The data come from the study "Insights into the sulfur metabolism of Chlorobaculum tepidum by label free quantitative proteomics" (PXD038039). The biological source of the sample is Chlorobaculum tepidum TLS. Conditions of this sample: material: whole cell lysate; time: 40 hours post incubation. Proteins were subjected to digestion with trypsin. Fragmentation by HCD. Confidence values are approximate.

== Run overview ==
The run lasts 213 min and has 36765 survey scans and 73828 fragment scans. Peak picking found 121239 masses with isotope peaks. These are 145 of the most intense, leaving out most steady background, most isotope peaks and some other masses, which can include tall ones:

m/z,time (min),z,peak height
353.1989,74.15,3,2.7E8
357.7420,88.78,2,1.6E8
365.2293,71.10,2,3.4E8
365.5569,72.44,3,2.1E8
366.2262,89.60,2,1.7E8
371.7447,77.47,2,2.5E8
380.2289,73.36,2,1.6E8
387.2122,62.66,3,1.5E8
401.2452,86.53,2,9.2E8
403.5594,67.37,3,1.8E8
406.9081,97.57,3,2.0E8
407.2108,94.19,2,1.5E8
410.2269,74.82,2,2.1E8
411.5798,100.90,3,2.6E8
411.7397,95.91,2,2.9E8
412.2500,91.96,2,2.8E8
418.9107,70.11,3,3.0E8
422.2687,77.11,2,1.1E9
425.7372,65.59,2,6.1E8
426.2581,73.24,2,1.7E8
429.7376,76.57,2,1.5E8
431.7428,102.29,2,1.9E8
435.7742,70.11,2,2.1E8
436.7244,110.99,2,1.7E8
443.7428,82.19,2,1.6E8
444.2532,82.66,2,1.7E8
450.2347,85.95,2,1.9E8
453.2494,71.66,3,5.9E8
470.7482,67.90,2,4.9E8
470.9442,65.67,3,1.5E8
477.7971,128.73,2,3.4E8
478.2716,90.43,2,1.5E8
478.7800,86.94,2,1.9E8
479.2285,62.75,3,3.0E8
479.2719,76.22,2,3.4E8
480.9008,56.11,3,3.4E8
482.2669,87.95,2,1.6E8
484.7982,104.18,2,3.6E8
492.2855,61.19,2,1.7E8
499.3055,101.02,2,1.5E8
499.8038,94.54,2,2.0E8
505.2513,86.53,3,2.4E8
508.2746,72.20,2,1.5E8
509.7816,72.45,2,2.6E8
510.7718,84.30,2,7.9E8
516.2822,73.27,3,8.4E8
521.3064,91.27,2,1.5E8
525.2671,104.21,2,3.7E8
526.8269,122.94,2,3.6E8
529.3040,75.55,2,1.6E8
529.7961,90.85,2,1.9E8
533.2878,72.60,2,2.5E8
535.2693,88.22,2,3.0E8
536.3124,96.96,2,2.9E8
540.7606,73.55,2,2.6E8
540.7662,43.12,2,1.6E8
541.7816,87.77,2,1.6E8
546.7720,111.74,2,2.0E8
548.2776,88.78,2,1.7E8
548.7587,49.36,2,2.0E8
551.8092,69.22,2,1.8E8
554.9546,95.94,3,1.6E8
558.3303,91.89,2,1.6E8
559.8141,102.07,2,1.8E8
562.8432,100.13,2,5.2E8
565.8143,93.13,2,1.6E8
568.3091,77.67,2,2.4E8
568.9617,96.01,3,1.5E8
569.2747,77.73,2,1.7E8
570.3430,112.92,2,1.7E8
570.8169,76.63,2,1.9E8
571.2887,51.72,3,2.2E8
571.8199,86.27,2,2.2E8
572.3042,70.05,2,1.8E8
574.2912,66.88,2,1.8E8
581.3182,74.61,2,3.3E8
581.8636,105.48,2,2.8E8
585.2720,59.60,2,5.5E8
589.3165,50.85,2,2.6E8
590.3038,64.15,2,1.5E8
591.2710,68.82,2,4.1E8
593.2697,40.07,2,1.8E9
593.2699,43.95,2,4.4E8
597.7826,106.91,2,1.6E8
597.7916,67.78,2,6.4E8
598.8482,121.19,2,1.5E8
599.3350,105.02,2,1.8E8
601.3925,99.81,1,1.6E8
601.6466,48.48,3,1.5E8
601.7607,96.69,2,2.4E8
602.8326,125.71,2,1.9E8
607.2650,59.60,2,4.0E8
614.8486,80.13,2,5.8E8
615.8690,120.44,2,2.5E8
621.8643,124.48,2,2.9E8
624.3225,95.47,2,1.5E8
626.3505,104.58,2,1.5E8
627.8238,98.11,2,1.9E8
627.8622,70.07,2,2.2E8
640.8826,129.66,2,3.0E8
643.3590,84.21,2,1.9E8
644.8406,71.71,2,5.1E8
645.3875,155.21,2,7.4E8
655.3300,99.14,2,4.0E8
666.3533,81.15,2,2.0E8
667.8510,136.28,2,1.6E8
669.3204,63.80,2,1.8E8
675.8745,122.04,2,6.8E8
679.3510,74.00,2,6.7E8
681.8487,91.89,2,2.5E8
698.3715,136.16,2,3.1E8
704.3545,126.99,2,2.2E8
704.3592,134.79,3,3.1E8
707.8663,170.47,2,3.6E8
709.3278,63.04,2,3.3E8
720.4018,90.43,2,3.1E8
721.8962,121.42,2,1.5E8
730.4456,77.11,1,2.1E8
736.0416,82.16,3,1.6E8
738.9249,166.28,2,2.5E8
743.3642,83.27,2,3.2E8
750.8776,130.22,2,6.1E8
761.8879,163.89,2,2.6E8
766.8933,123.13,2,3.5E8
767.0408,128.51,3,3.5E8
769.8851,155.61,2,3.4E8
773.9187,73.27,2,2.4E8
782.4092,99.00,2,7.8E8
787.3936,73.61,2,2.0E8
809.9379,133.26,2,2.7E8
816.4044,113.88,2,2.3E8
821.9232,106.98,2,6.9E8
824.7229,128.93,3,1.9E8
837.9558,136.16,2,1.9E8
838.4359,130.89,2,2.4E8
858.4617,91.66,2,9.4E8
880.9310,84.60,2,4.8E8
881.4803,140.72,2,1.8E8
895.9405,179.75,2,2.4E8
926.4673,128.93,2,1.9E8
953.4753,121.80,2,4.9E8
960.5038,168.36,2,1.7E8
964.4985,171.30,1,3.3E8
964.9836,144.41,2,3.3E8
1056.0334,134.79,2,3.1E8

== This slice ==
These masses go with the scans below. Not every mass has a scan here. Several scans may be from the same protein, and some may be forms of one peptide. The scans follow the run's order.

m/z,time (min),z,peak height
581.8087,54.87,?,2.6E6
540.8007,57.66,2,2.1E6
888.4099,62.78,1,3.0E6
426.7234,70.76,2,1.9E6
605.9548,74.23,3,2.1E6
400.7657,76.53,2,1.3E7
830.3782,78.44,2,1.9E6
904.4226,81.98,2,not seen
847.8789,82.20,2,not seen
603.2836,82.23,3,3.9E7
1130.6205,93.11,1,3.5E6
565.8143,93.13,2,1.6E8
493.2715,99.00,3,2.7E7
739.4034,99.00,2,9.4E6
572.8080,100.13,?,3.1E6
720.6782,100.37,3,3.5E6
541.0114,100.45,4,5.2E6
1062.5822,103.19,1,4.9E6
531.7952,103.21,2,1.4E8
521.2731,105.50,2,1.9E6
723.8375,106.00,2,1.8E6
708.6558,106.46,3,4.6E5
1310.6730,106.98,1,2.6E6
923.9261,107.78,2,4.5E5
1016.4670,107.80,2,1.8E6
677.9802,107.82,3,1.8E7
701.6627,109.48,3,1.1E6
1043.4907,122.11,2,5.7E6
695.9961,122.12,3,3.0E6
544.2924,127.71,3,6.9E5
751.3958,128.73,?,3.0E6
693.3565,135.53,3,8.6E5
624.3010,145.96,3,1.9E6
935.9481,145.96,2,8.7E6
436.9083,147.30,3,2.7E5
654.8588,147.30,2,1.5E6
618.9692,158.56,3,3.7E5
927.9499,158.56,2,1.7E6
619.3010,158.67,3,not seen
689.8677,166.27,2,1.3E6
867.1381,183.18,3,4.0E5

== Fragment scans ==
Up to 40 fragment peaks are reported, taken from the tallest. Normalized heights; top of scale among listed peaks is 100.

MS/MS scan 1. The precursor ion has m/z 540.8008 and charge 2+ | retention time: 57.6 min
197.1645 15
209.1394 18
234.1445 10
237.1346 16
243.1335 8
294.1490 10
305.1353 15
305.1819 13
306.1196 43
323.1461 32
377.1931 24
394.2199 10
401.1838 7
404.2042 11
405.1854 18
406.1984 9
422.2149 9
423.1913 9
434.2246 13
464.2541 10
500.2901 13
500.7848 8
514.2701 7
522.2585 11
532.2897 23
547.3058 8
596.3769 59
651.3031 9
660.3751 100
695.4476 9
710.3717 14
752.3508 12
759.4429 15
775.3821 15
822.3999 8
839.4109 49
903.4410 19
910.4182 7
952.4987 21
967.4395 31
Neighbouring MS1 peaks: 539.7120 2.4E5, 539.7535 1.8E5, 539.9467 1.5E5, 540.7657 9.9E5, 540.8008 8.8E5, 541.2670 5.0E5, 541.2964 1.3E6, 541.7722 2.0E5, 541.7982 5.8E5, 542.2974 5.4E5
Candidates:
  KIEYIEASK | 0.99
From: Phosphofructokinase (pfk-1, Q8KC23)
Ion assignments:
y7 839.4109
parent-NH3++ 532.2897
y8 952.4987
y6 710.3717
y3 305.1819
y4 434.2246
y2 234.1445
int(IEY) 406.1984
y5 547.3058
Likely interfering peptide: IGASTEVEM[+15.9949]K, charge 2, m/z 540.77; its peaks: y2 294.1490, y3 423.1913, y4 522.2585, y5 651.3031, y6 752.3508, y8 910.4182, y9 967.4395

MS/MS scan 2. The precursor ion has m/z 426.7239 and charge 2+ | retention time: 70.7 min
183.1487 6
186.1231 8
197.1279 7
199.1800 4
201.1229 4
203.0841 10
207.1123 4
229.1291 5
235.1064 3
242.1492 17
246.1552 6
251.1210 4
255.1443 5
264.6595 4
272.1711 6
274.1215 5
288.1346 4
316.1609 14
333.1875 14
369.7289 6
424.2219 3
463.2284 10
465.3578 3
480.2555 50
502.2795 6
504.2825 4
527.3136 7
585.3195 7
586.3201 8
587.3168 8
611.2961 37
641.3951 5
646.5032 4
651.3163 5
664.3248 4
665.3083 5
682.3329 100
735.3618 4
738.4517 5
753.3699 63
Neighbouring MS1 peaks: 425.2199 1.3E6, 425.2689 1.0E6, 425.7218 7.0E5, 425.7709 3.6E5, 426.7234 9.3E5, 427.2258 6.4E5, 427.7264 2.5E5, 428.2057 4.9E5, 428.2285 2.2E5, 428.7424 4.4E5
Candidates:
  VAAMFSAR | 0.99
From: Acetolactate synthase small subunit (ilvN, Q8KER6)
Ion assignments:
y6 682.3329
y7 753.3699
y4 480.2555
y5 611.2961
b3 242.1492
y3 333.1875
y3-NH3 316.1609
y4-NH3 463.2284
int(AM) 203.0841
y2 246.1552
y2-NH3 229.1291
y6-NH3 665.3083
int(AAM) 274.1215
int(FS-CO) 207.1123
y7-H2O 735.3618
y6-H2O 664.3248
int(FS) 235.1064

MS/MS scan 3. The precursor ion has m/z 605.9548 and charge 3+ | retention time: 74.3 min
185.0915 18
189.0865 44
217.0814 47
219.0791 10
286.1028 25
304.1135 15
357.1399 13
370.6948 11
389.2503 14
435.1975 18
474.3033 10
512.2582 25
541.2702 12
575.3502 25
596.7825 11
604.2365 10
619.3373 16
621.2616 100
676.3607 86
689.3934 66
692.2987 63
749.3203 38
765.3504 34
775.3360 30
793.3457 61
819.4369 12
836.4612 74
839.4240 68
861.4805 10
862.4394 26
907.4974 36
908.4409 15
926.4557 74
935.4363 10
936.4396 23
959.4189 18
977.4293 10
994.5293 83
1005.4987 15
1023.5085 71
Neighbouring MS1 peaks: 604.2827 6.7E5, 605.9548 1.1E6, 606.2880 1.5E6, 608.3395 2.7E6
Candidates:
  RYDADATPSYGTETLR | 0.99
From: Divinyl chlorophyllide a 8-vinyl-reductase, chloroplastic (CT1063, Q8KDI7)
Ion assignments:
b5 621.2616
y6 676.3607
y8 926.4557
y9 1023.5085
y7 839.4240
b6 692.2987
b7 793.3457
a7 765.3504
b7-H2O 775.3360
y9++ 512.2582
int(PS) 185.0915
b9-H2O 959.4189
b3 435.1975
y5 619.3373
y8-H2O 908.4409
y9-H2O 1005.4987
y3 389.2503
b9 977.4293
b5-NH3 604.2365
Likely interfering peptide: SESAFNTTVVR, charge 2, m/z 605.81; its peaks: b2 217.0814, b3 304.1135, y4 474.3033, y5 575.3502, y6 689.3934, y7 836.4612, y8 907.4974, y9 994.5293

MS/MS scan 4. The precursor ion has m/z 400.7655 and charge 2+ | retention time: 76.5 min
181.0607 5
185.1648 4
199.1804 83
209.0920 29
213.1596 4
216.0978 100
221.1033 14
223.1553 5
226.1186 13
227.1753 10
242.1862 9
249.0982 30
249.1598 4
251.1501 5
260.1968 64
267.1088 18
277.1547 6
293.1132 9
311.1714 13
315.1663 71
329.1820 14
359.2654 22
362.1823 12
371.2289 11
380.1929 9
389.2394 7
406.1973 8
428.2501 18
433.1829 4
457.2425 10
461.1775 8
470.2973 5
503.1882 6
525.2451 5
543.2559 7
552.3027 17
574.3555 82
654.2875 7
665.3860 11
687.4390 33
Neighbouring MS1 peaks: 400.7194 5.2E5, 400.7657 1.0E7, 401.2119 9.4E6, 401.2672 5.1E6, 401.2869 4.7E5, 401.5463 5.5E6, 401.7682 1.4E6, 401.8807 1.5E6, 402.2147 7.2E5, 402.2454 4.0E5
Candidates:
  IISQVLK | 0.70
  LLSQVLK | 0.25
From: Acetolactate synthase small subunit (ilvN, Q8KER6)
Ion assignments (best match):
a2 199.1804
y5 574.3555
int(SQV) 315.1663
y2 260.1968
y6 687.4390
y3 359.2654
int(ISQV) 428.2501
int(ISQ) 329.1820
int(ISQ-H2O) 311.1714
b2 227.1753
y2-H2O 242.1862
y4-NH3 470.2973

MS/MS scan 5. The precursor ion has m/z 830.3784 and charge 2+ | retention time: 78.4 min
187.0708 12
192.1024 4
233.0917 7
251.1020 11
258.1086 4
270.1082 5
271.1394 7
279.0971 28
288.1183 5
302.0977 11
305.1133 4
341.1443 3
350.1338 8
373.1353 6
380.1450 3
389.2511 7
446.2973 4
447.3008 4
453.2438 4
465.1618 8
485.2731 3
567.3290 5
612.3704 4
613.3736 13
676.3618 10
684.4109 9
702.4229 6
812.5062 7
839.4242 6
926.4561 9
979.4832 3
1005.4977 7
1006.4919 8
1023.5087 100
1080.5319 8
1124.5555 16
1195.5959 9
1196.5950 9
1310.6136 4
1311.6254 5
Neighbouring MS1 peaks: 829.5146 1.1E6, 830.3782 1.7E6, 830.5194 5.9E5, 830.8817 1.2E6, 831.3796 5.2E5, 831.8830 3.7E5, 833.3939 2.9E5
Relative to scan 3, the neutral mass is about 156.10 Da lighter. The peaks in common include scan 3's y3, y6, y7, y8 and y9. Moved by the same mass: that scan's b3 to 279.0971 (b2 here), b5 to 465.1618 (b4 here).
Candidates:
  YDADATPSYGTETLR | 0.99
From: Divinyl chlorophyllide a 8-vinyl-reductase, chloroplastic (CT1063, Q8KDI7)
Ion assignments:
y9 1023.5087
b2 279.0971
y10 1124.5555
int(DA) 187.0708
a2 251.1020
int(DAD) 302.0977
y6 676.3618
y11 M+1 1196.5950
y11 1195.5959
y8 926.4561
b4 465.1618
b3 350.1338
y9-H2O 1005.4977
y3 389.2511
y7 839.4242
int(DADA) 373.1353
int(DAT-H2O) 270.1082
y12 M+1 1311.6254
int(DAT) 288.1183
y12 1310.6136
int(ADA) 258.1086

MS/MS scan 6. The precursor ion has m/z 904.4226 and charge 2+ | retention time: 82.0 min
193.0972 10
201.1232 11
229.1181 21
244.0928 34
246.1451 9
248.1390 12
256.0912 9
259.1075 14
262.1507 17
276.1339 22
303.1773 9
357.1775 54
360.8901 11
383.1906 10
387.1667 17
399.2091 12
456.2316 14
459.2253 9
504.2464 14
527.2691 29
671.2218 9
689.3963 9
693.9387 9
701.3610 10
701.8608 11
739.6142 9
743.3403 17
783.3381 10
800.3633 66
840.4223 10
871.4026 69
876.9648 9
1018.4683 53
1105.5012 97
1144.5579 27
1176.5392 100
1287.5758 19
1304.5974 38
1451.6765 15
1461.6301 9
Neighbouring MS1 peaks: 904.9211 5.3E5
Candidates:
  LDQFQASFAGSEAGHSR | 0.99
From: Phosphofructokinase (pfk-1, Q8KC23)
Ion assignments:
y12 1176.5392
y11 1105.5012
y9 871.4026
y8 800.3633
b3 357.1775
y10 1018.4683
y13 1304.5974
int(DQ) 244.0928
y5 527.2691
int(QF) 276.1339
b2 229.1181
y13-NH3 1287.5758
y7 743.3403
y2 262.1507
y14 1451.6765
y4 456.2316
b4 504.2464
y3 399.2091
int(QF-CO) 248.1390
a2 201.1232
y8-NH3 783.3381

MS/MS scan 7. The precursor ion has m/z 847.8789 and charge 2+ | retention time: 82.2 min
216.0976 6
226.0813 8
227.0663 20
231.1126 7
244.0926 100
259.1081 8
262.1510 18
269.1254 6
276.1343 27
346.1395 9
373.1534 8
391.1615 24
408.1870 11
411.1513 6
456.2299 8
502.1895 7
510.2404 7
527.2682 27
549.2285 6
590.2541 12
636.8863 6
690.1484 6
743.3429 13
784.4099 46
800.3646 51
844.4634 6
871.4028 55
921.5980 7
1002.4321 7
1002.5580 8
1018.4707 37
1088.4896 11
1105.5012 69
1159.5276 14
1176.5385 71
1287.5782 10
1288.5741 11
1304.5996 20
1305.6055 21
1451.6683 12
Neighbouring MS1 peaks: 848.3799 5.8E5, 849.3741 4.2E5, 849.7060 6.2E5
Against scan 6, the neutral mass is about 113.09 Da lighter. Recurring here: scan 6's y7, y8, y9, y10, y11, y12, y13 and y14. Moved by the same mass: that scan's b3 to 244.0926 (b2 here), b4 to 391.1615 (b3 here).
Candidates:
  DQFQASFAGSEAGHSR | 0.99
From: Phosphofructokinase (pfk-1, Q8KC23)
Ion assignments:
b2 244.0926
y12 1176.5385
y11 1105.5012
y9 871.4028
y8 800.3646
y10 1018.4707
int(QF) 276.1343
y5 527.2682
b3 391.1615
y13 M+1 1305.6055
b2-NH3 227.0663
y13 1304.5996
y2 262.1510
y7 743.3429
y14 1451.6683
b5 590.2541
y13-NH3 M+1 1288.5741
y13-NH3 1287.5782
y4 456.2299
b2-H2O 226.0813
b3-H2O 373.1534
y5-NH3 510.2404
b4-NH3 502.1895
a2 216.0976

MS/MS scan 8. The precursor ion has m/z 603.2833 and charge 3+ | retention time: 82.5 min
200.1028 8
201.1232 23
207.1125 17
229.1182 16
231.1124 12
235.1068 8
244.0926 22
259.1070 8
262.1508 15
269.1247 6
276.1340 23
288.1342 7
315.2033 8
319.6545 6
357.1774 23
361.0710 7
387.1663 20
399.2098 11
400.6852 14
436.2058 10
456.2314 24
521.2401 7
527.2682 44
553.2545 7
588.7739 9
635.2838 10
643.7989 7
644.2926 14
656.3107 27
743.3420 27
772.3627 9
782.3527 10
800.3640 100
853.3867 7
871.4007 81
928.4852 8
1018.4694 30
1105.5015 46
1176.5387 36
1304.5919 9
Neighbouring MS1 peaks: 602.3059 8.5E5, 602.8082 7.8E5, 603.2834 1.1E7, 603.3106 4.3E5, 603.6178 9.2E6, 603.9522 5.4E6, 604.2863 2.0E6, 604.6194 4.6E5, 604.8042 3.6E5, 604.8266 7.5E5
Same neutral mass as scan 6, in a different charge state. The peaks in common include scan 6's y5, y7, y8, y9, y10, y11, y12 and y13.
Candidates:
  LDQFQASFAGSEAGHSR | 0.99
From: Phosphofructokinase (pfk-1, Q8KC23)
Ion assignments:
y8 800.3640
y9 871.4007
y11 1105.5015
y5 527.2682
y12 1176.5387
y10 1018.4694
y6 656.3107
y7 743.3420
y4 456.2314
int(QF) 276.1340
a2 201.1232
b3 357.1774
int(DQ) 244.0926
int(SF-CO) 207.1125
b2 229.1182
y2 262.1508
y13-NH3++ 644.2926
y8++ 400.6852
y3 399.2098
y9++ 436.2058
y8-H2O 782.3527
b7-H2O 772.3627
y13 1304.5919
y12++ 588.7739
int(SF) 235.1068
int(QA) 200.1028
y11++ 553.2545
y9-H2O 853.3867
y13-H2O++ 643.7989
y6-H2O++ 319.6545

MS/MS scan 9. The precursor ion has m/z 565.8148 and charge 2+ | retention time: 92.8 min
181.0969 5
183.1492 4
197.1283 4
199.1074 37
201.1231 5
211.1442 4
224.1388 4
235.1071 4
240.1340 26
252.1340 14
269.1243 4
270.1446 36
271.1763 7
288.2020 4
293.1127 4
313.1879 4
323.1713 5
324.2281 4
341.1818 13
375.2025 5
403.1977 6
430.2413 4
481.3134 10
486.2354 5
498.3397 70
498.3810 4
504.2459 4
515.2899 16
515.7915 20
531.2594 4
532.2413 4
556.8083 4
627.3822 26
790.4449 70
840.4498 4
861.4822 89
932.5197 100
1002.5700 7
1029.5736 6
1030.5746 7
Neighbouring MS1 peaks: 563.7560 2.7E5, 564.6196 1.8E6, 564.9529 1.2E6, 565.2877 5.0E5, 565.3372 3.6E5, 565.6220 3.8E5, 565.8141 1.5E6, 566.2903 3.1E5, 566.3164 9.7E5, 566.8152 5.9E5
Candidates:
  TPAAYEPILR | 0.99
From: Phosphofructokinase (pfk-1, Q8KC23)
Ion assignments:
y8 932.5197
y7 861.4822
y6 790.4449
y4 498.3397
b2 199.1074
b3 270.1446
int(PAA) 240.1340
y5 627.3822
y9++ M+1 515.7915
y9++ 515.2899
b3-H2O 252.1340
b4 341.1818
y4-NH3 481.3134
y2-NH3 271.1763
y9 M+1 1030.5746
y9 1029.5736
int(PAAY) 403.1977
b5-H2O 486.2354
b2-H2O 181.0969
b4-H2O 323.1713
b5 504.2459
a4 313.1879
y2 288.2020
int(PAAYE) 532.2413
int(YE) 293.1127
int(PI-CO) 183.1492
parent-H2O++ 556.8083
int(PIL) 324.2281
int(PI) 211.1442
int(AY) 235.1071

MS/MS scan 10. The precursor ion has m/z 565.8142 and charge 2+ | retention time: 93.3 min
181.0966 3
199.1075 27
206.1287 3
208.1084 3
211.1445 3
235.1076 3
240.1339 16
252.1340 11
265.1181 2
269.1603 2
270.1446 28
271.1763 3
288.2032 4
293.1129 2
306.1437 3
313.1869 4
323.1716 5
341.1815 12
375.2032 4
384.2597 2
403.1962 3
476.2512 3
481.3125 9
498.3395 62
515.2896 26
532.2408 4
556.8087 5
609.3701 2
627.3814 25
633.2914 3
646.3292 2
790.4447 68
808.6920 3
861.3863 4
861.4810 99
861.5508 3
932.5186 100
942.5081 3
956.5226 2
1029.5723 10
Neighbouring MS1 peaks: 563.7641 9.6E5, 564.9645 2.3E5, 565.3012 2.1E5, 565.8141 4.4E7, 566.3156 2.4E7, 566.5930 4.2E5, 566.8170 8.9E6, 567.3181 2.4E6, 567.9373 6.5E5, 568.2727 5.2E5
Same precursor as scan 9. Recurring here: scan 9's y2, y4, y5, y6, y7, y8, y9 and y9++.
Candidates:
  TPAAYEPILR | 0.99
From: Phosphofructokinase (pfk-1, Q8KC23)
Ion assignments:
y8 932.5186
y7 861.4810
y6 790.4447
y4 498.3395
b3 270.1446
b2 199.1075
y9++ 515.2896
y5 627.3814
int(PAA) 240.1339
b4 341.1815
b3-H2O 252.1340
y9 1029.5723
y4-NH3 481.3125
b4-H2O 323.1716
parent-H2O++ 556.8087
int(PAAYE) 532.2408
y2 288.2032
a4 313.1869
y2-NH3 271.1763
int(AY) 235.1076
int(PAAY) 403.1962
int(PI) 211.1445
int(AAY) 306.1437
b6 633.2914
b2-H2O 181.0966
int(YE) 293.1129
int(YE-CO) 265.1181
y3-NH3 384.2597
y5-H2O 609.3701

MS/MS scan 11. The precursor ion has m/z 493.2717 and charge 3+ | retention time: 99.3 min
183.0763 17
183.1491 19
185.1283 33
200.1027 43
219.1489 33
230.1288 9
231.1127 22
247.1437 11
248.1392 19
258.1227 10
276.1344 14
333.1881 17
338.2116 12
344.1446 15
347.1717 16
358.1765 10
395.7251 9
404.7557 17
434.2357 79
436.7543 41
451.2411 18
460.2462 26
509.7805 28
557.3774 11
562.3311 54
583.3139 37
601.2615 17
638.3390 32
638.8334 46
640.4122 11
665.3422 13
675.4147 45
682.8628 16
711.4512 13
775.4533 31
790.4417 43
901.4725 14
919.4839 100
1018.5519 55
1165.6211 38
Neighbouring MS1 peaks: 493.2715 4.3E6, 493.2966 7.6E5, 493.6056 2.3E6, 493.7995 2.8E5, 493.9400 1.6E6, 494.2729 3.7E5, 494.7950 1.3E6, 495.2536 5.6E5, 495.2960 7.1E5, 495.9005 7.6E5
Candidates:
  IAQFVEDLKTTGR | 0.99
From: Phosphofructokinase (pfk-1, Q8KC23)
Ion assignments:
y8 919.4839
y4 434.2357
y9 1018.5519
y5 562.3311
y11-NH3++ 638.8334
y6 675.4147
y7 790.4417
int(AQ) 200.1027
y10 1165.6211
y10++ 583.3139
b2 185.1283
int(FV-CO) 219.1489
y11-H2O++ 638.3390
y9++ 509.7805
y8++ 460.2462
int(QF-CO) 248.1392
y8-H2O++ 451.2411
y3 333.1881
int(AQF) 347.1717
y12++ 682.8628
int(VED) 344.1446
int(QF) 276.1344
y8-H2O 901.4725
y6++ 338.2116
int(FV) 247.1437
y7++ 395.7251

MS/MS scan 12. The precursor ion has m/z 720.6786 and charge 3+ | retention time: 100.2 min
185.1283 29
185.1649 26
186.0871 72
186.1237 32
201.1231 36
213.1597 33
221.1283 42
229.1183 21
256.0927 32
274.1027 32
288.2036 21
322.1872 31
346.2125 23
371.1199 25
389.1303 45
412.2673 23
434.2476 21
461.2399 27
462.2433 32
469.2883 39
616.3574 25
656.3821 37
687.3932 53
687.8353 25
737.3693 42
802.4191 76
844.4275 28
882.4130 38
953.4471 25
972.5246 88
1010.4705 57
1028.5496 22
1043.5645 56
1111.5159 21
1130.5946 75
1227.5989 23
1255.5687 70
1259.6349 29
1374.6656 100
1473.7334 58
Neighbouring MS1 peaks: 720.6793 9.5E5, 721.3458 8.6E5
Candidates:
  NADGTDIVDESAGIDAFGHKK | 0.99
From: Phosphofructokinase (pfk-1, Q8KC23)
Ion assignments:
y13 1374.6656
y9 972.5246
y7 802.4191
y11 1130.5946
b2 186.0871
y14 1473.7334
y10 1043.5645
y6 687.3932
int(DGTD) 389.1303
y14++ 737.3693
y4 469.2883
int(DI-CO) 201.1231
int(IV) 213.1597
int(DGT) 274.1027
int(DGT-H2O) 256.0927
y12 1259.6349
int(IV-CO) 185.1649
y5 616.3574
y13++ 687.8353
y3 412.2673
int(DI) 229.1183

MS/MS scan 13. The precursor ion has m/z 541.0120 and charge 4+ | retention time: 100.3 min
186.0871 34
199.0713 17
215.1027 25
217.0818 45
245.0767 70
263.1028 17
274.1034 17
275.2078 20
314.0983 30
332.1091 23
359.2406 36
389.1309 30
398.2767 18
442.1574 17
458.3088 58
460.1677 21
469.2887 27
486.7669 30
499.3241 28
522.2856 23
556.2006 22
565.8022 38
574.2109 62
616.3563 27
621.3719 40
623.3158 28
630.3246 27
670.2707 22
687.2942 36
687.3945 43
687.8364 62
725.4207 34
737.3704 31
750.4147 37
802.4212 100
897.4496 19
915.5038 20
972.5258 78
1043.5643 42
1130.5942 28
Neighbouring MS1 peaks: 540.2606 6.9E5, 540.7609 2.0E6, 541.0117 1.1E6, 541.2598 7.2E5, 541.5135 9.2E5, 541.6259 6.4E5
Candidates:
  NADGTDIVDESAGIDAFGHKK with an M+1 precursor | 0.99
From: Phosphofructokinase (pfk-1, Q8KC23)
Ion assignments:
y7 802.4212
y9 972.5258
int(DE) 245.0767
b6 574.2109
y13++ 687.8364
int(TD) 217.0818
y6 687.3945
y10 1043.5643
y11++ 565.8022
b7 687.2942
b2 186.0871
y14++ 737.3704
int(DES-H2O) 314.0983
int(DGTD) 389.1309
y9++ 486.7669
y11 1130.5942
y5 616.3563
y4 469.2887
y12++ 630.3246
int(VD) 215.1027
y10++ 522.2856
int(DES) 332.1091
b7-NH3 670.2707
b6-H2O 556.2006
y8 915.5038
y2 275.2078
int(DGT) 274.1034
b5-NH3 442.1574
int(TD-H2O) 199.0713

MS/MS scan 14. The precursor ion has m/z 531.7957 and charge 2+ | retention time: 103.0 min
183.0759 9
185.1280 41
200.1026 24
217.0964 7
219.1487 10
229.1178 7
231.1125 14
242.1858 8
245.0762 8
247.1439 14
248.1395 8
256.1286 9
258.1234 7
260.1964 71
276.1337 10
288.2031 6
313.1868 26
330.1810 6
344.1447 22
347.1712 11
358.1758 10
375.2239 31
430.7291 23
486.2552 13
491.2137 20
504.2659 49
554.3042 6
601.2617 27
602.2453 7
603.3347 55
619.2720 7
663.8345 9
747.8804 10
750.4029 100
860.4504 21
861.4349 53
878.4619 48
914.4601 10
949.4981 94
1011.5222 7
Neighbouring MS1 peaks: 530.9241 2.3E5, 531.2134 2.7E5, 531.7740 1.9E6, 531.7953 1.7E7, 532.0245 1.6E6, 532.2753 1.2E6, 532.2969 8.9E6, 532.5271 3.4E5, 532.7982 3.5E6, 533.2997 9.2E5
Against scan 11, the neutral mass is about 415.22 Da lighter. Shared peaks include scan 11's b2. Moved by the same mass: scan 11's y6 to 260.1964 (y2 here), y7 to 375.2239 (y3 here), y8 to 504.2659 (y4 here), y9 to 603.3347 (y5 here), y10 to 750.4029 (y6 here).
Candidates:
  IAQFVEDLK | 0.99
From: Phosphofructokinase (pfk-1, Q8KC23)
Ion assignments:
y6 750.4029
y8 949.4981
y2 260.1964
y5 603.3347
y7-NH3 861.4349
y4 504.2659
y7 878.4619
b2 185.1280
y3 375.2239
b3 313.1868
int(AQ) 200.1026
y7-H2O++ 430.7291
int(VED) 344.1447
y7-H2O 860.4504
int(FVED) 491.2137
int(FV) 247.1439
y4-H2O 486.2552
int(AQF) 347.1712
int(FV-CO) 219.1487
int(QF) 276.1337
int(ED) 245.0762
int(QF-CO) 248.1395
y2-H2O 242.1858
int(VE) 229.1178

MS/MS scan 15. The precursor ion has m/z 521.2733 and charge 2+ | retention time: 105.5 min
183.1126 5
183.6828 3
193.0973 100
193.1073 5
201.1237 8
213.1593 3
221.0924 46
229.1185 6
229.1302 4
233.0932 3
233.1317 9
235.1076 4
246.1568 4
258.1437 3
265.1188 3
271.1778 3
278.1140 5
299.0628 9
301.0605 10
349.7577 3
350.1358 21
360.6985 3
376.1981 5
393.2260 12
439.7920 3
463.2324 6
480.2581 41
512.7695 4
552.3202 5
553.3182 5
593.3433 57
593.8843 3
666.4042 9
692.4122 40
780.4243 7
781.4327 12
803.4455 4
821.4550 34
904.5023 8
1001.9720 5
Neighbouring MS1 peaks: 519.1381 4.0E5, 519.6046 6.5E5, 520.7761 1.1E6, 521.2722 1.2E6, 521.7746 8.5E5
Candidates:
  GYEVISFAR | 0.99
From: Divinyl chlorophyllide a 8-vinyl-reductase, chloroplastic (CT1063, Q8KDI7)
Ion assignments:
a2 193.0973
y5 593.3433
b2 221.0924
y4 480.2581
y6 692.4122
y7 821.4550
b3 350.1358
y3 393.2260
int(IS) 201.1237
int(EV) 229.1185
y4-NH3 463.2324
int(IS-H2O) 183.1126
y3-NH3 376.1981
y2 246.1568
y2-NH3 229.1302
y7-H2O 803.4455
int(SF) 235.1076
int(VI) 213.1593

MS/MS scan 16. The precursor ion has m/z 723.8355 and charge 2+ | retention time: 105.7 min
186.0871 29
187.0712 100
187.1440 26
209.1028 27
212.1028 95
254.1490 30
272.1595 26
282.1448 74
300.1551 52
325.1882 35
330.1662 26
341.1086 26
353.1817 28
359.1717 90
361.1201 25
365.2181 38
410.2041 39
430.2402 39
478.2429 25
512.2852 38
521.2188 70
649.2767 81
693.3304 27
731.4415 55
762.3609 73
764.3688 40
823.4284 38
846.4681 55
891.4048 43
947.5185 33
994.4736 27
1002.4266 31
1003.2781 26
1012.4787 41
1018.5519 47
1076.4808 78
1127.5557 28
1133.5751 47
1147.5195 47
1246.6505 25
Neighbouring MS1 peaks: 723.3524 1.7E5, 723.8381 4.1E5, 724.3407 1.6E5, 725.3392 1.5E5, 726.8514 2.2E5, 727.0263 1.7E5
Candidates:
  EGLAGQELGAHAM[+15.9949]F | 0.99
From: Divinyl chlorophyllide a 8-vinyl-reductase, chloroplastic (CT1063, Q8KDI7)
Ion assignments:
b2 187.0712
y6 649.2767
y10 1076.4808
b3-H2O 282.1448
y7 762.3609
y4 521.2188
b3 300.1551
y11 1147.5195
y8 891.4048
y10-CH4SO 1012.4787
b5-H2O 410.2041
y9-NH3 1002.4266
int(GQ) 186.0871
b4-H2O 353.1817
int(AH) 209.1028
a3 272.1595

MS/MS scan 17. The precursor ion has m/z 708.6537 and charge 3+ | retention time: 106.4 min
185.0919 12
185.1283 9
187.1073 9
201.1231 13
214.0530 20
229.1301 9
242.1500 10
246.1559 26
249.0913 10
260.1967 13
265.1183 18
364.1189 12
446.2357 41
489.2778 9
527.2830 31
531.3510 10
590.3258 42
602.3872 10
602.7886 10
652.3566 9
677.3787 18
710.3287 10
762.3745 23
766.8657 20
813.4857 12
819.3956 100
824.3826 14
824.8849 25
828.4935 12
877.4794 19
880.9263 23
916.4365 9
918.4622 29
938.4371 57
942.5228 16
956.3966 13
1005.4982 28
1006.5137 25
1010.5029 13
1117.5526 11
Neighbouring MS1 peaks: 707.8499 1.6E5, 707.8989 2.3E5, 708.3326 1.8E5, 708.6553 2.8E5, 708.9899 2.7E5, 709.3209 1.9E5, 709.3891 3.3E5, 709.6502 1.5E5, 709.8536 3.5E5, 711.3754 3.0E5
Candidates: no peptide assigned

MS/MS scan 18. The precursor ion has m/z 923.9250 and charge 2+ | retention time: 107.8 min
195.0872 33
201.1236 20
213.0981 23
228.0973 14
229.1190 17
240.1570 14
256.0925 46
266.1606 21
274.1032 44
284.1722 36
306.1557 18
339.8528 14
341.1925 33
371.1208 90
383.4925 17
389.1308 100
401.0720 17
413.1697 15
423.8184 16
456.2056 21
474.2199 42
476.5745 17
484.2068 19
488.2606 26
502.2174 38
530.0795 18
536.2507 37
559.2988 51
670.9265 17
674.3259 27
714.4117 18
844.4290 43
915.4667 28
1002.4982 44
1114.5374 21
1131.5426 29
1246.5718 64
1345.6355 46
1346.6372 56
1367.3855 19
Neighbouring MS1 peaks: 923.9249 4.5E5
Candidates:
  DGTDIVDESAGIDAFGHK | 0.99
From: Phosphofructokinase (pfk-1, Q8KC23)
Ion assignments:
b4 389.1308
b4-H2O 371.1208
y12 1246.5718
y13 M+1 1346.6372
y5 559.2988
b3-H2O 256.0925
y13 1345.6355
y10 1002.4982
b3 274.1032
y8 844.4290
a5 474.2199
b5 502.2174
y2 284.1722
y3 341.1925
int(GH) 195.0872
y11 1131.5426
y9 915.4667
y6 674.3259
y4 488.2606
y2-H2O 266.1606
int(DI-CO) 201.1236
b5-H2O 484.2068
int(DI) 229.1190

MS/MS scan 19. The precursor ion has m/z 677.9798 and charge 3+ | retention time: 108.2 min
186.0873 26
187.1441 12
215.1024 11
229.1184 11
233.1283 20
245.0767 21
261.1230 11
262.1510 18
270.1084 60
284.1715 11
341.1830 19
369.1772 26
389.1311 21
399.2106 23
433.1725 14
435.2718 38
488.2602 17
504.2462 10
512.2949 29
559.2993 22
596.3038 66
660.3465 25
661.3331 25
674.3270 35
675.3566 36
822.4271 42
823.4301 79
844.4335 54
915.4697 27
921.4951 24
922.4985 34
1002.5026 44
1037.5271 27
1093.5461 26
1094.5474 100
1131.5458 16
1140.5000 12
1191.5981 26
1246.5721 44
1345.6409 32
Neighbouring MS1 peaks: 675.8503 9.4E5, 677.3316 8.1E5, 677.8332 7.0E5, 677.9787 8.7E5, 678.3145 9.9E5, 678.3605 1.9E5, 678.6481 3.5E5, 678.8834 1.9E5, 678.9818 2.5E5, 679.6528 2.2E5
Against scan 12, the neutral mass is about 128.10 Da lighter. Recurring here: that scan's b2. Shifted by that mass: that scan's y3 to 284.1715 (y2 here), y5 to 488.2602 (y4 here), y6 to 559.2993 (y5 here), y7 to 674.3270 (y6 here), y9 to 844.4335 (y8 here).
Candidates:
  NADGTDIVDESAGIDAFGHK | 0.99
From: Phosphofructokinase (pfk-1, Q8KC23)
Ion assignments:
y8 844.4335
y12 1246.5721
y10 1002.5026
y6 674.3270
y13 1345.6409
y9 915.4697
b2 186.0873
y5 559.2993
int(DGTD) 389.1311
y4 488.2602
y11 1131.5458
y2 284.1715

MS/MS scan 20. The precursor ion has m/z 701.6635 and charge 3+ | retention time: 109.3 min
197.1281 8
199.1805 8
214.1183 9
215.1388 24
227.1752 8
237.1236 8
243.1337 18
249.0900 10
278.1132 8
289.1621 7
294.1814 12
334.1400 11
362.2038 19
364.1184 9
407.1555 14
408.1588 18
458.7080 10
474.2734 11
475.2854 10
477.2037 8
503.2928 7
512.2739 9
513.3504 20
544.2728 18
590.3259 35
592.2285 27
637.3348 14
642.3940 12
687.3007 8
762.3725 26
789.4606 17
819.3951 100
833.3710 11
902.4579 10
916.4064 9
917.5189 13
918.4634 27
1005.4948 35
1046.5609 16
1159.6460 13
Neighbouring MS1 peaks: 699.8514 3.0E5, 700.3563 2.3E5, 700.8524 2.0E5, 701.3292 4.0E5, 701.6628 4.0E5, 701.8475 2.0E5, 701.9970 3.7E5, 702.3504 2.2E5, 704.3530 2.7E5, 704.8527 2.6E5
Candidates:
  TM[+15.9949]DLDLQTYSVGGDSTINR with an M+1 precursor | 0.99
From: Phosphofructokinase (pfk-1, Q8KC23)
Ion assignments:
y8 819.3951
y5 590.3259
y10 1005.4948
y9 918.4634
b5 592.2285
y7 762.3725
int(TI) 215.1388
b7 833.3710
b2 249.0900
b8-H2O 916.4064
int(VGG) 214.1183
b3 364.1184
b4 477.2037
b6-H2O 687.3007
int(TI-H2O) 197.1281
y2 289.1621
y4 503.2928

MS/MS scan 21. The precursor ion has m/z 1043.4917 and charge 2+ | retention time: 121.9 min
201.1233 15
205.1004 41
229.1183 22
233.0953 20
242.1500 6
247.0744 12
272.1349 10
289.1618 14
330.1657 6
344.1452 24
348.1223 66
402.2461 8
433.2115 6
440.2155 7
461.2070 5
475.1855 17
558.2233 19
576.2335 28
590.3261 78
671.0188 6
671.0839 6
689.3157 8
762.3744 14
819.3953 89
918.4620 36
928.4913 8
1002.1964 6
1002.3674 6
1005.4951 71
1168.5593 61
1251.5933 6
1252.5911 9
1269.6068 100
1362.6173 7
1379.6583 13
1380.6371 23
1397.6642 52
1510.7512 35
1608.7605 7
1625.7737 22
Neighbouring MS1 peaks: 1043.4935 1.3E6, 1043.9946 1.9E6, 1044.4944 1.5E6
Candidates:
  TMDLDLQTYSVGGDSTINR | 0.99
From: Phosphofructokinase (pfk-1, Q8KC23)
Ion assignments:
y12 1269.6068
y8 819.3953
y5 590.3261
y10 1005.4951
b3 348.1223
y11 1168.5593
y13 1397.6642
a2 205.1004
y9 918.4620
y14 1510.7512
b5 576.2335
int(DLD) 344.1452
y13-NH3 1380.6371
y15 1625.7737
int(DL) 229.1183
b2 233.0953
b5-H2O 558.2233
int(MDLD) 475.1855
int(DL-CO) 201.1233
y2 289.1618
y7 762.3744
y13-H2O 1379.6583
int(MD) 247.0744
y2-NH3 272.1349
y12-NH3 1252.5911
y3 402.2461
b6 689.3157
y15-NH3 1608.7605
int(LQ) 242.1500
y12-H2O 1251.5933
a4 433.2115
b4 461.2070

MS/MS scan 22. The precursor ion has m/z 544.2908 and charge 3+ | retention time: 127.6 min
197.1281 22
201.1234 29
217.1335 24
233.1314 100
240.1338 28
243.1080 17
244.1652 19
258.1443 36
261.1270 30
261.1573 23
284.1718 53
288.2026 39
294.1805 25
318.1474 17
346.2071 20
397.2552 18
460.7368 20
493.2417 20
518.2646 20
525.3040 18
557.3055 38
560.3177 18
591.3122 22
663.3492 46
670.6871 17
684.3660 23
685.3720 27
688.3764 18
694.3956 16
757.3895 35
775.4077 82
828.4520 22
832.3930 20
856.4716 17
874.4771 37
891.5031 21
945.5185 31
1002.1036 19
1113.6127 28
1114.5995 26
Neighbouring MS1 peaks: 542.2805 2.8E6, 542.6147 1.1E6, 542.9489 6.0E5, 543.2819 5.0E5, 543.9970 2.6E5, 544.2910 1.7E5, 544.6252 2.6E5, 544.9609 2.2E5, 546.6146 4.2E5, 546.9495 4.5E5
Candidates:
  M[+15.9949]LGVTPAAVSQYLHK | 0.99
From: HTH cro/C1-type domain-containing protein (CT1561, Q8KC65)
Ion assignments:
a2 233.1314
y6 775.4077
y2 284.1718
y10++ 557.3055
y7 874.4771
int(GVT) 258.1443
b8 757.3895
y8 945.5185
b2 261.1270
int(VT) 201.1234
y10 1113.6127
int(PAA) 240.1338
b2-CH4SO 197.1281
b5 518.2646
y5 688.3764
y4 560.3177
y3 397.2552
b3 318.1474

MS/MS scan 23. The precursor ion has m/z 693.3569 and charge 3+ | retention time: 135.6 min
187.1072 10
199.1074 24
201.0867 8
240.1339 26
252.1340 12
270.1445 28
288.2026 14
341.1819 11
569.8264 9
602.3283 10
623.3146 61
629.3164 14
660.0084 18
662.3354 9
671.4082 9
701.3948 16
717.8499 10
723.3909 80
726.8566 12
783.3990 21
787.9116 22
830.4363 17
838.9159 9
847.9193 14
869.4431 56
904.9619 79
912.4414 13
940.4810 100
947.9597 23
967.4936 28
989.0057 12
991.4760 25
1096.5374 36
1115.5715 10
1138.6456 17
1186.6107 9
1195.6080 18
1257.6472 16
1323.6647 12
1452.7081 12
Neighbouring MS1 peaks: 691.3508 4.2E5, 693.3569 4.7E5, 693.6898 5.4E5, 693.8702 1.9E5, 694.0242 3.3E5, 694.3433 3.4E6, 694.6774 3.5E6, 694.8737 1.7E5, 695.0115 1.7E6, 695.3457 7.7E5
Compared with scan 9, this peptide measures about 947.43 Da heavier. Shared peaks include that scan's b2, b3 and b4. Shifted by that mass, divided by the ion's charge: that scan's y9++ to 989.0057 (y17++ here).
Candidates:
  TPAAYEPILREVDGVYER | 0.90
From: Phosphofructokinase (pfk-1, Q8KC23)
Ion assignments:
y16++ 940.4810
y12++ 723.3909
y15++ 904.9619
y5 623.3146
y14++ 869.4431
b3 270.1445
int(PAA) 240.1339
b2 199.1074
y13++ 787.9116
b3-H2O 252.1340
y17++ 989.0057
b4 341.1819
Likely interfering peptide: VSAEELEQVEHEVNAEIR, charge 3, m/z 694.34; its peaks: b2 187.1072, y2 288.2026, y5 602.3283, b6 629.3164, y6 701.3948, y7 830.4363, y8 967.4936, y9 1096.5374, y10 1195.6080, y11 1323.6647, y12 1452.7081

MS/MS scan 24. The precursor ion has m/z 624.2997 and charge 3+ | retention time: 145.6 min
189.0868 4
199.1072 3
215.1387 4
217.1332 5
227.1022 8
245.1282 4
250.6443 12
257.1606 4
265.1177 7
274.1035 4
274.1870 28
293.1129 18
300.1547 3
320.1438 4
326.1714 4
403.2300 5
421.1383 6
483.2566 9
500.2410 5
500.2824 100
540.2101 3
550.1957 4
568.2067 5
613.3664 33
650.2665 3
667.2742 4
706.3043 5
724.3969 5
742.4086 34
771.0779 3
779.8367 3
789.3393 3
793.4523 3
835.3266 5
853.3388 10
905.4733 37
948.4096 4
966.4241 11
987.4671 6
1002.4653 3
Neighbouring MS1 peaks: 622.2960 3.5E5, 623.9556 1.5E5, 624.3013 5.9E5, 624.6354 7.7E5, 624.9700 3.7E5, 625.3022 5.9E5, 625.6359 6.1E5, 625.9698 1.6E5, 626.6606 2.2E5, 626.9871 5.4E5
Candidates:
  DTGM[+15.9949]FVEGIYEIPEVR | 0.99
From: Phosphofructokinase (pfk-1, Q8KC23)
Ion assignments:
y4 500.2824
y7 905.4733
y6 742.4086
y5 613.3664
y2 274.1870
int(YE) 293.1129
y4++ 250.6443
b9 966.4241
b8 853.3388
y4-NH3 483.2566
int(PE) 227.1022
int(YE-CO) 265.1177
b4 421.1383
b5 568.2067
b8-H2O 835.3266
y3 403.2300
y6-H2O 724.3969
y2-NH3 257.1606
a2 189.0868
b6 667.2742
int(PEV) 326.1714
b5-H2O 550.1957
b9-H2O 948.4096
b3 274.1035
int(EGI) 300.1547
int(PE-CO) 199.1072
a5 540.2101
b8-CH4SO 789.3393

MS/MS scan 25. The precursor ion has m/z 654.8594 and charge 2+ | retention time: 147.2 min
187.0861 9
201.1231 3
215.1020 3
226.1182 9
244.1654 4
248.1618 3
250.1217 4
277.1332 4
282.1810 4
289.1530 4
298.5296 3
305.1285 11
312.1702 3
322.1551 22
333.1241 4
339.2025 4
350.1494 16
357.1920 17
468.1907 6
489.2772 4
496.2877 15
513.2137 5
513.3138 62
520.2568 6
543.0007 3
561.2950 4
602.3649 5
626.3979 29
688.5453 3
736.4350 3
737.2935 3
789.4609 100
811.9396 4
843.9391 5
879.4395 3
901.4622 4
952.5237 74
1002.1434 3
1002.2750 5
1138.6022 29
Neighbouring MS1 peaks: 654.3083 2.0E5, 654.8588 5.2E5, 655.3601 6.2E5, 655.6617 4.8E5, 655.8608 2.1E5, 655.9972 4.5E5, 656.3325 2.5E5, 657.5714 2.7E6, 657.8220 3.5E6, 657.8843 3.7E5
Candidates:
  AVWYYLPQIR | 0.99
From: HTH cro/C1-type domain-containing protein (CT1561, Q8KC65)
Ion assignments:
y6 789.4609
y7 952.5237
y4 513.3138
y8 1138.6022
y5 626.3979
int(WY-CO) 322.1551
b3 357.1920
int(WY) 350.1494
y4-NH3 496.2877
int(PQ) 226.1182
b4 520.2568
int(WYY) 513.2137
y8-NH3++ 561.2950
int(LPQ) 339.2025

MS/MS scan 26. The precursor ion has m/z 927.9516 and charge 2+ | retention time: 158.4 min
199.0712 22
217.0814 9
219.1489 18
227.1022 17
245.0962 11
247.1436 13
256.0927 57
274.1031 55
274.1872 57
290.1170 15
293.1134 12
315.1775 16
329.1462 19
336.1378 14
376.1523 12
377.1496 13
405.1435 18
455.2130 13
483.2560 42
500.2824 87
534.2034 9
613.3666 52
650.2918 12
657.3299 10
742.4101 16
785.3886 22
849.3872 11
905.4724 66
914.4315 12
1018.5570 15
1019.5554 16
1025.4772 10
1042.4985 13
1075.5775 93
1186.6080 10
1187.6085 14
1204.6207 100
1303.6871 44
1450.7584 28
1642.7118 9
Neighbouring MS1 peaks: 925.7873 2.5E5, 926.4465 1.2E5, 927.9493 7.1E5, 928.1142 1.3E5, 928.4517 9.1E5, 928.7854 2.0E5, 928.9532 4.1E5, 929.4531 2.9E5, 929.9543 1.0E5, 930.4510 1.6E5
Against scan 24, this peptide measures about 15.99 Da lighter. Recurring here: that scan's b3, y2, y4, y5, y6 and y7. Shifted by that mass: that scan's b4 to 405.1435.
Candidates:
  DTGMFVEGIYEIPEVR | 0.99
From: Phosphofructokinase (pfk-1, Q8KC23)
Ion assignments:
y10 1204.6207
y9 1075.5775
y4 500.2824
y7 905.4724
b3-H2O 256.0927
y2 274.1872
b3 274.1031
y5 613.3666
y11 1303.6871
y4-NH3 483.2560
y12 1450.7584
b2-H2O 199.0712
b4 405.1435
int(FV-CO) 219.1489
int(PE) 227.1022
y6 742.4101
y8 M+1 1019.5554
y8 1018.5570
int(TGM) 290.1170
y10-H2O M+1 1187.6085
int(GMF) 336.1378
int(FV) 247.1436
a4 377.1496
int(YE) 293.1134
y10-H2O 1186.6080
b2 217.0814
b5-H2O 534.2034

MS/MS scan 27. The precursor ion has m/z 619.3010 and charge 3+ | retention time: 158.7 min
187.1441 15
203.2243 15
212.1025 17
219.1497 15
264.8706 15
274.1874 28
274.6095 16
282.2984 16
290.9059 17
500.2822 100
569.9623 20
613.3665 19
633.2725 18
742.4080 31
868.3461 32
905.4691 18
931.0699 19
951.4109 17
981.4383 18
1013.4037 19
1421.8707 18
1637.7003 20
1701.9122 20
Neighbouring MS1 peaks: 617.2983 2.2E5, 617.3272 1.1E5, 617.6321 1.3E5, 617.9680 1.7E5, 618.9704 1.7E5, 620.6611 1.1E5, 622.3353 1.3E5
Candidates:
  DTGMFVEGIYEIPEVR with an M+1 precursor | 0.90
From: Phosphofructokinase (pfk-1, Q8KC23)
Ion assignments:
y4 500.2822
y6 742.4080
y2 274.1874
y5 613.3665
y7 905.4691
b6-H2O 633.2725

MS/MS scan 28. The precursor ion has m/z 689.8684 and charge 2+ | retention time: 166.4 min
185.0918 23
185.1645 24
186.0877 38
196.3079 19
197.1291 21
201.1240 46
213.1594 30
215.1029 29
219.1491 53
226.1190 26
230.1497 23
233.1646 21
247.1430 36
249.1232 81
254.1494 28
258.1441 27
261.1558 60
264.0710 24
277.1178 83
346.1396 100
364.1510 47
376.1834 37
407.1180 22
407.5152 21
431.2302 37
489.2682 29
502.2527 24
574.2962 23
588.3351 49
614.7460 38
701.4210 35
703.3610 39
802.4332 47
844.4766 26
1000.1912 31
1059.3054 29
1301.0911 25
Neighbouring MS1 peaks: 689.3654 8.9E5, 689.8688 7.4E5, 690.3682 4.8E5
Candidates: unassigned

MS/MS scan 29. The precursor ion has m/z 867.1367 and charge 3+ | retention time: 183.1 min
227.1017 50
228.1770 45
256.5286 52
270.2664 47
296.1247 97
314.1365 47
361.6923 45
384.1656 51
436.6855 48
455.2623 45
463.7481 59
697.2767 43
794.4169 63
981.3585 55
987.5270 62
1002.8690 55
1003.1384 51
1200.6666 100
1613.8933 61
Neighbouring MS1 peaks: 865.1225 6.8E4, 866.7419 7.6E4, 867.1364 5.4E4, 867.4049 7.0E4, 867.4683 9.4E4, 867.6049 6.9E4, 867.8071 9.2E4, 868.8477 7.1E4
Candidates: not identified

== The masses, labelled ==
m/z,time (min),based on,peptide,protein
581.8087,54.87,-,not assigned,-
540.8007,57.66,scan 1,KIEYIEASK,pfk-1
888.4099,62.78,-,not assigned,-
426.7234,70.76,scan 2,VAAMFSAR,ilvN
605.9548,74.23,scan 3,RYDADATPSYGTETLR,"Divinyl chlorophyllide a 8-vinyl-reductase, chloroplastic (Q8KDI7)"
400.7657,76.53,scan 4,IISQVLK (I or L uncertain),ilvN
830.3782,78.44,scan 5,YDADATPSYGTETLR,"Divinyl chlorophyllide a 8-vinyl-reductase, chloroplastic (Q8KDI7)"
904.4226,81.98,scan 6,LDQFQASFAGSEAGHSR,pfk-1
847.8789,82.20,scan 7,DQFQASFAGSEAGHSR,pfk-1
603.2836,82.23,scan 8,LDQFQASFAGSEAGHSR,pfk-1
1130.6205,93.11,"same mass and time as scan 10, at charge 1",TPAAYEPILR,pfk-1
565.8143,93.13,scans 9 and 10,TPAAYEPILR,pfk-1
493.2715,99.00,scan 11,IAQFVEDLKTTGR,pfk-1
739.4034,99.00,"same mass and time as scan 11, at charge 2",IAQFVEDLKTTGR,pfk-1
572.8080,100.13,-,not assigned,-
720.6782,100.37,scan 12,NADGTDIVDESAGIDAFGHKK,pfk-1
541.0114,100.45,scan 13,NADGTDIVDESAGIDAFGHKK with an M+1 precursor,pfk-1
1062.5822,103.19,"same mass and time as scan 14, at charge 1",IAQFVEDLK,pfk-1
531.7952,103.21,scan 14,IAQFVEDLK,pfk-1
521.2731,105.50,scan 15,GYEVISFAR,"Divinyl chlorophyllide a 8-vinyl-reductase, chloroplastic (Q8KDI7)"
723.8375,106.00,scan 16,EGLAGQELGAHAM[+15.9949]F,"Divinyl chlorophyllide a 8-vinyl-reductase, chloroplastic (Q8KDI7)"
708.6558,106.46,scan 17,not assigned,-
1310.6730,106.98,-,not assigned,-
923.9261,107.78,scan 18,DGTDIVDESAGIDAFGHK,pfk-1
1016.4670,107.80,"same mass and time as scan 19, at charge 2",NADGTDIVDESAGIDAFGHK,pfk-1
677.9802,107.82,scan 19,NADGTDIVDESAGIDAFGHK,pfk-1
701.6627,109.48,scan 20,TM[+15.9949]DLDLQTYSVGGDSTINR with an M+1 precursor,pfk-1
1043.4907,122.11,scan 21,TMDLDLQTYSVGGDSTINR,pfk-1
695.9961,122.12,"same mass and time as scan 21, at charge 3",TMDLDLQTYSVGGDSTINR,pfk-1
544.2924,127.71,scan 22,M[+15.9949]LGVTPAAVSQYLHK,HTH cro/C1-type domain-containing protein (Q8KC65)
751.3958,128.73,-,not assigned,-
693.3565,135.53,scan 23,TPAAYEPILREVDGVYER,pfk-1
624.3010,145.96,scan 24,DTGM[+15.9949]FVEGIYEIPEVR,pfk-1
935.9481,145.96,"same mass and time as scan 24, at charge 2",DTGM[+15.9949]FVEGIYEIPEVR,pfk-1
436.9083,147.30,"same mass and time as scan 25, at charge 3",AVWYYLPQIR,HTH cro/C1-type domain-containing protein (Q8KC65)
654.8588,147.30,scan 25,AVWYYLPQIR,HTH cro/C1-type domain-containing protein (Q8KC65)
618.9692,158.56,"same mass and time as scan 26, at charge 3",DTGMFVEGIYEIPEVR,pfk-1
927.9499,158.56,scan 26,DTGMFVEGIYEIPEVR,pfk-1
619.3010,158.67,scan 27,DTGMFVEGIYEIPEVR with an M+1 precursor,pfk-1
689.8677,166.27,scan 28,not assigned,-
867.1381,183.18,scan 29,not assigned,-

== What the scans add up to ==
- Scans 1, 6, 7, 8, 9, 10, 11, 12, 13, 14, 18, 19, 20, 21, 23, 24, 26 and 27: 12 peptides of Phosphofructokinase (pfk-1, Q8KC23). These scans cover residues 61-77, 132-163, 238-258, 286-301, 349-357 and 382-399 of its 401 residues.
- Scans 2 and 4: 2 peptides of Acetolactate synthase small subunit (ilvN, Q8KER6). These scans cover residues 19-26 and 56-62 of its 159 residues.
- Scans 3, 5, 15 and 16: 4 peptides of Divinyl chlorophyllide a 8-vinyl-reductase, chloroplastic (CT1063, Q8KDI7). These scans cover residues 40-48, 307-322 and 331-344 of its 344 residues.
- Scans 22 and 25: 2 peptides of HTH cro/C1-type domain-containing protein (CT1561, Q8KC65). These scans cover residues 8-17 and 37-51 of its 112 residues.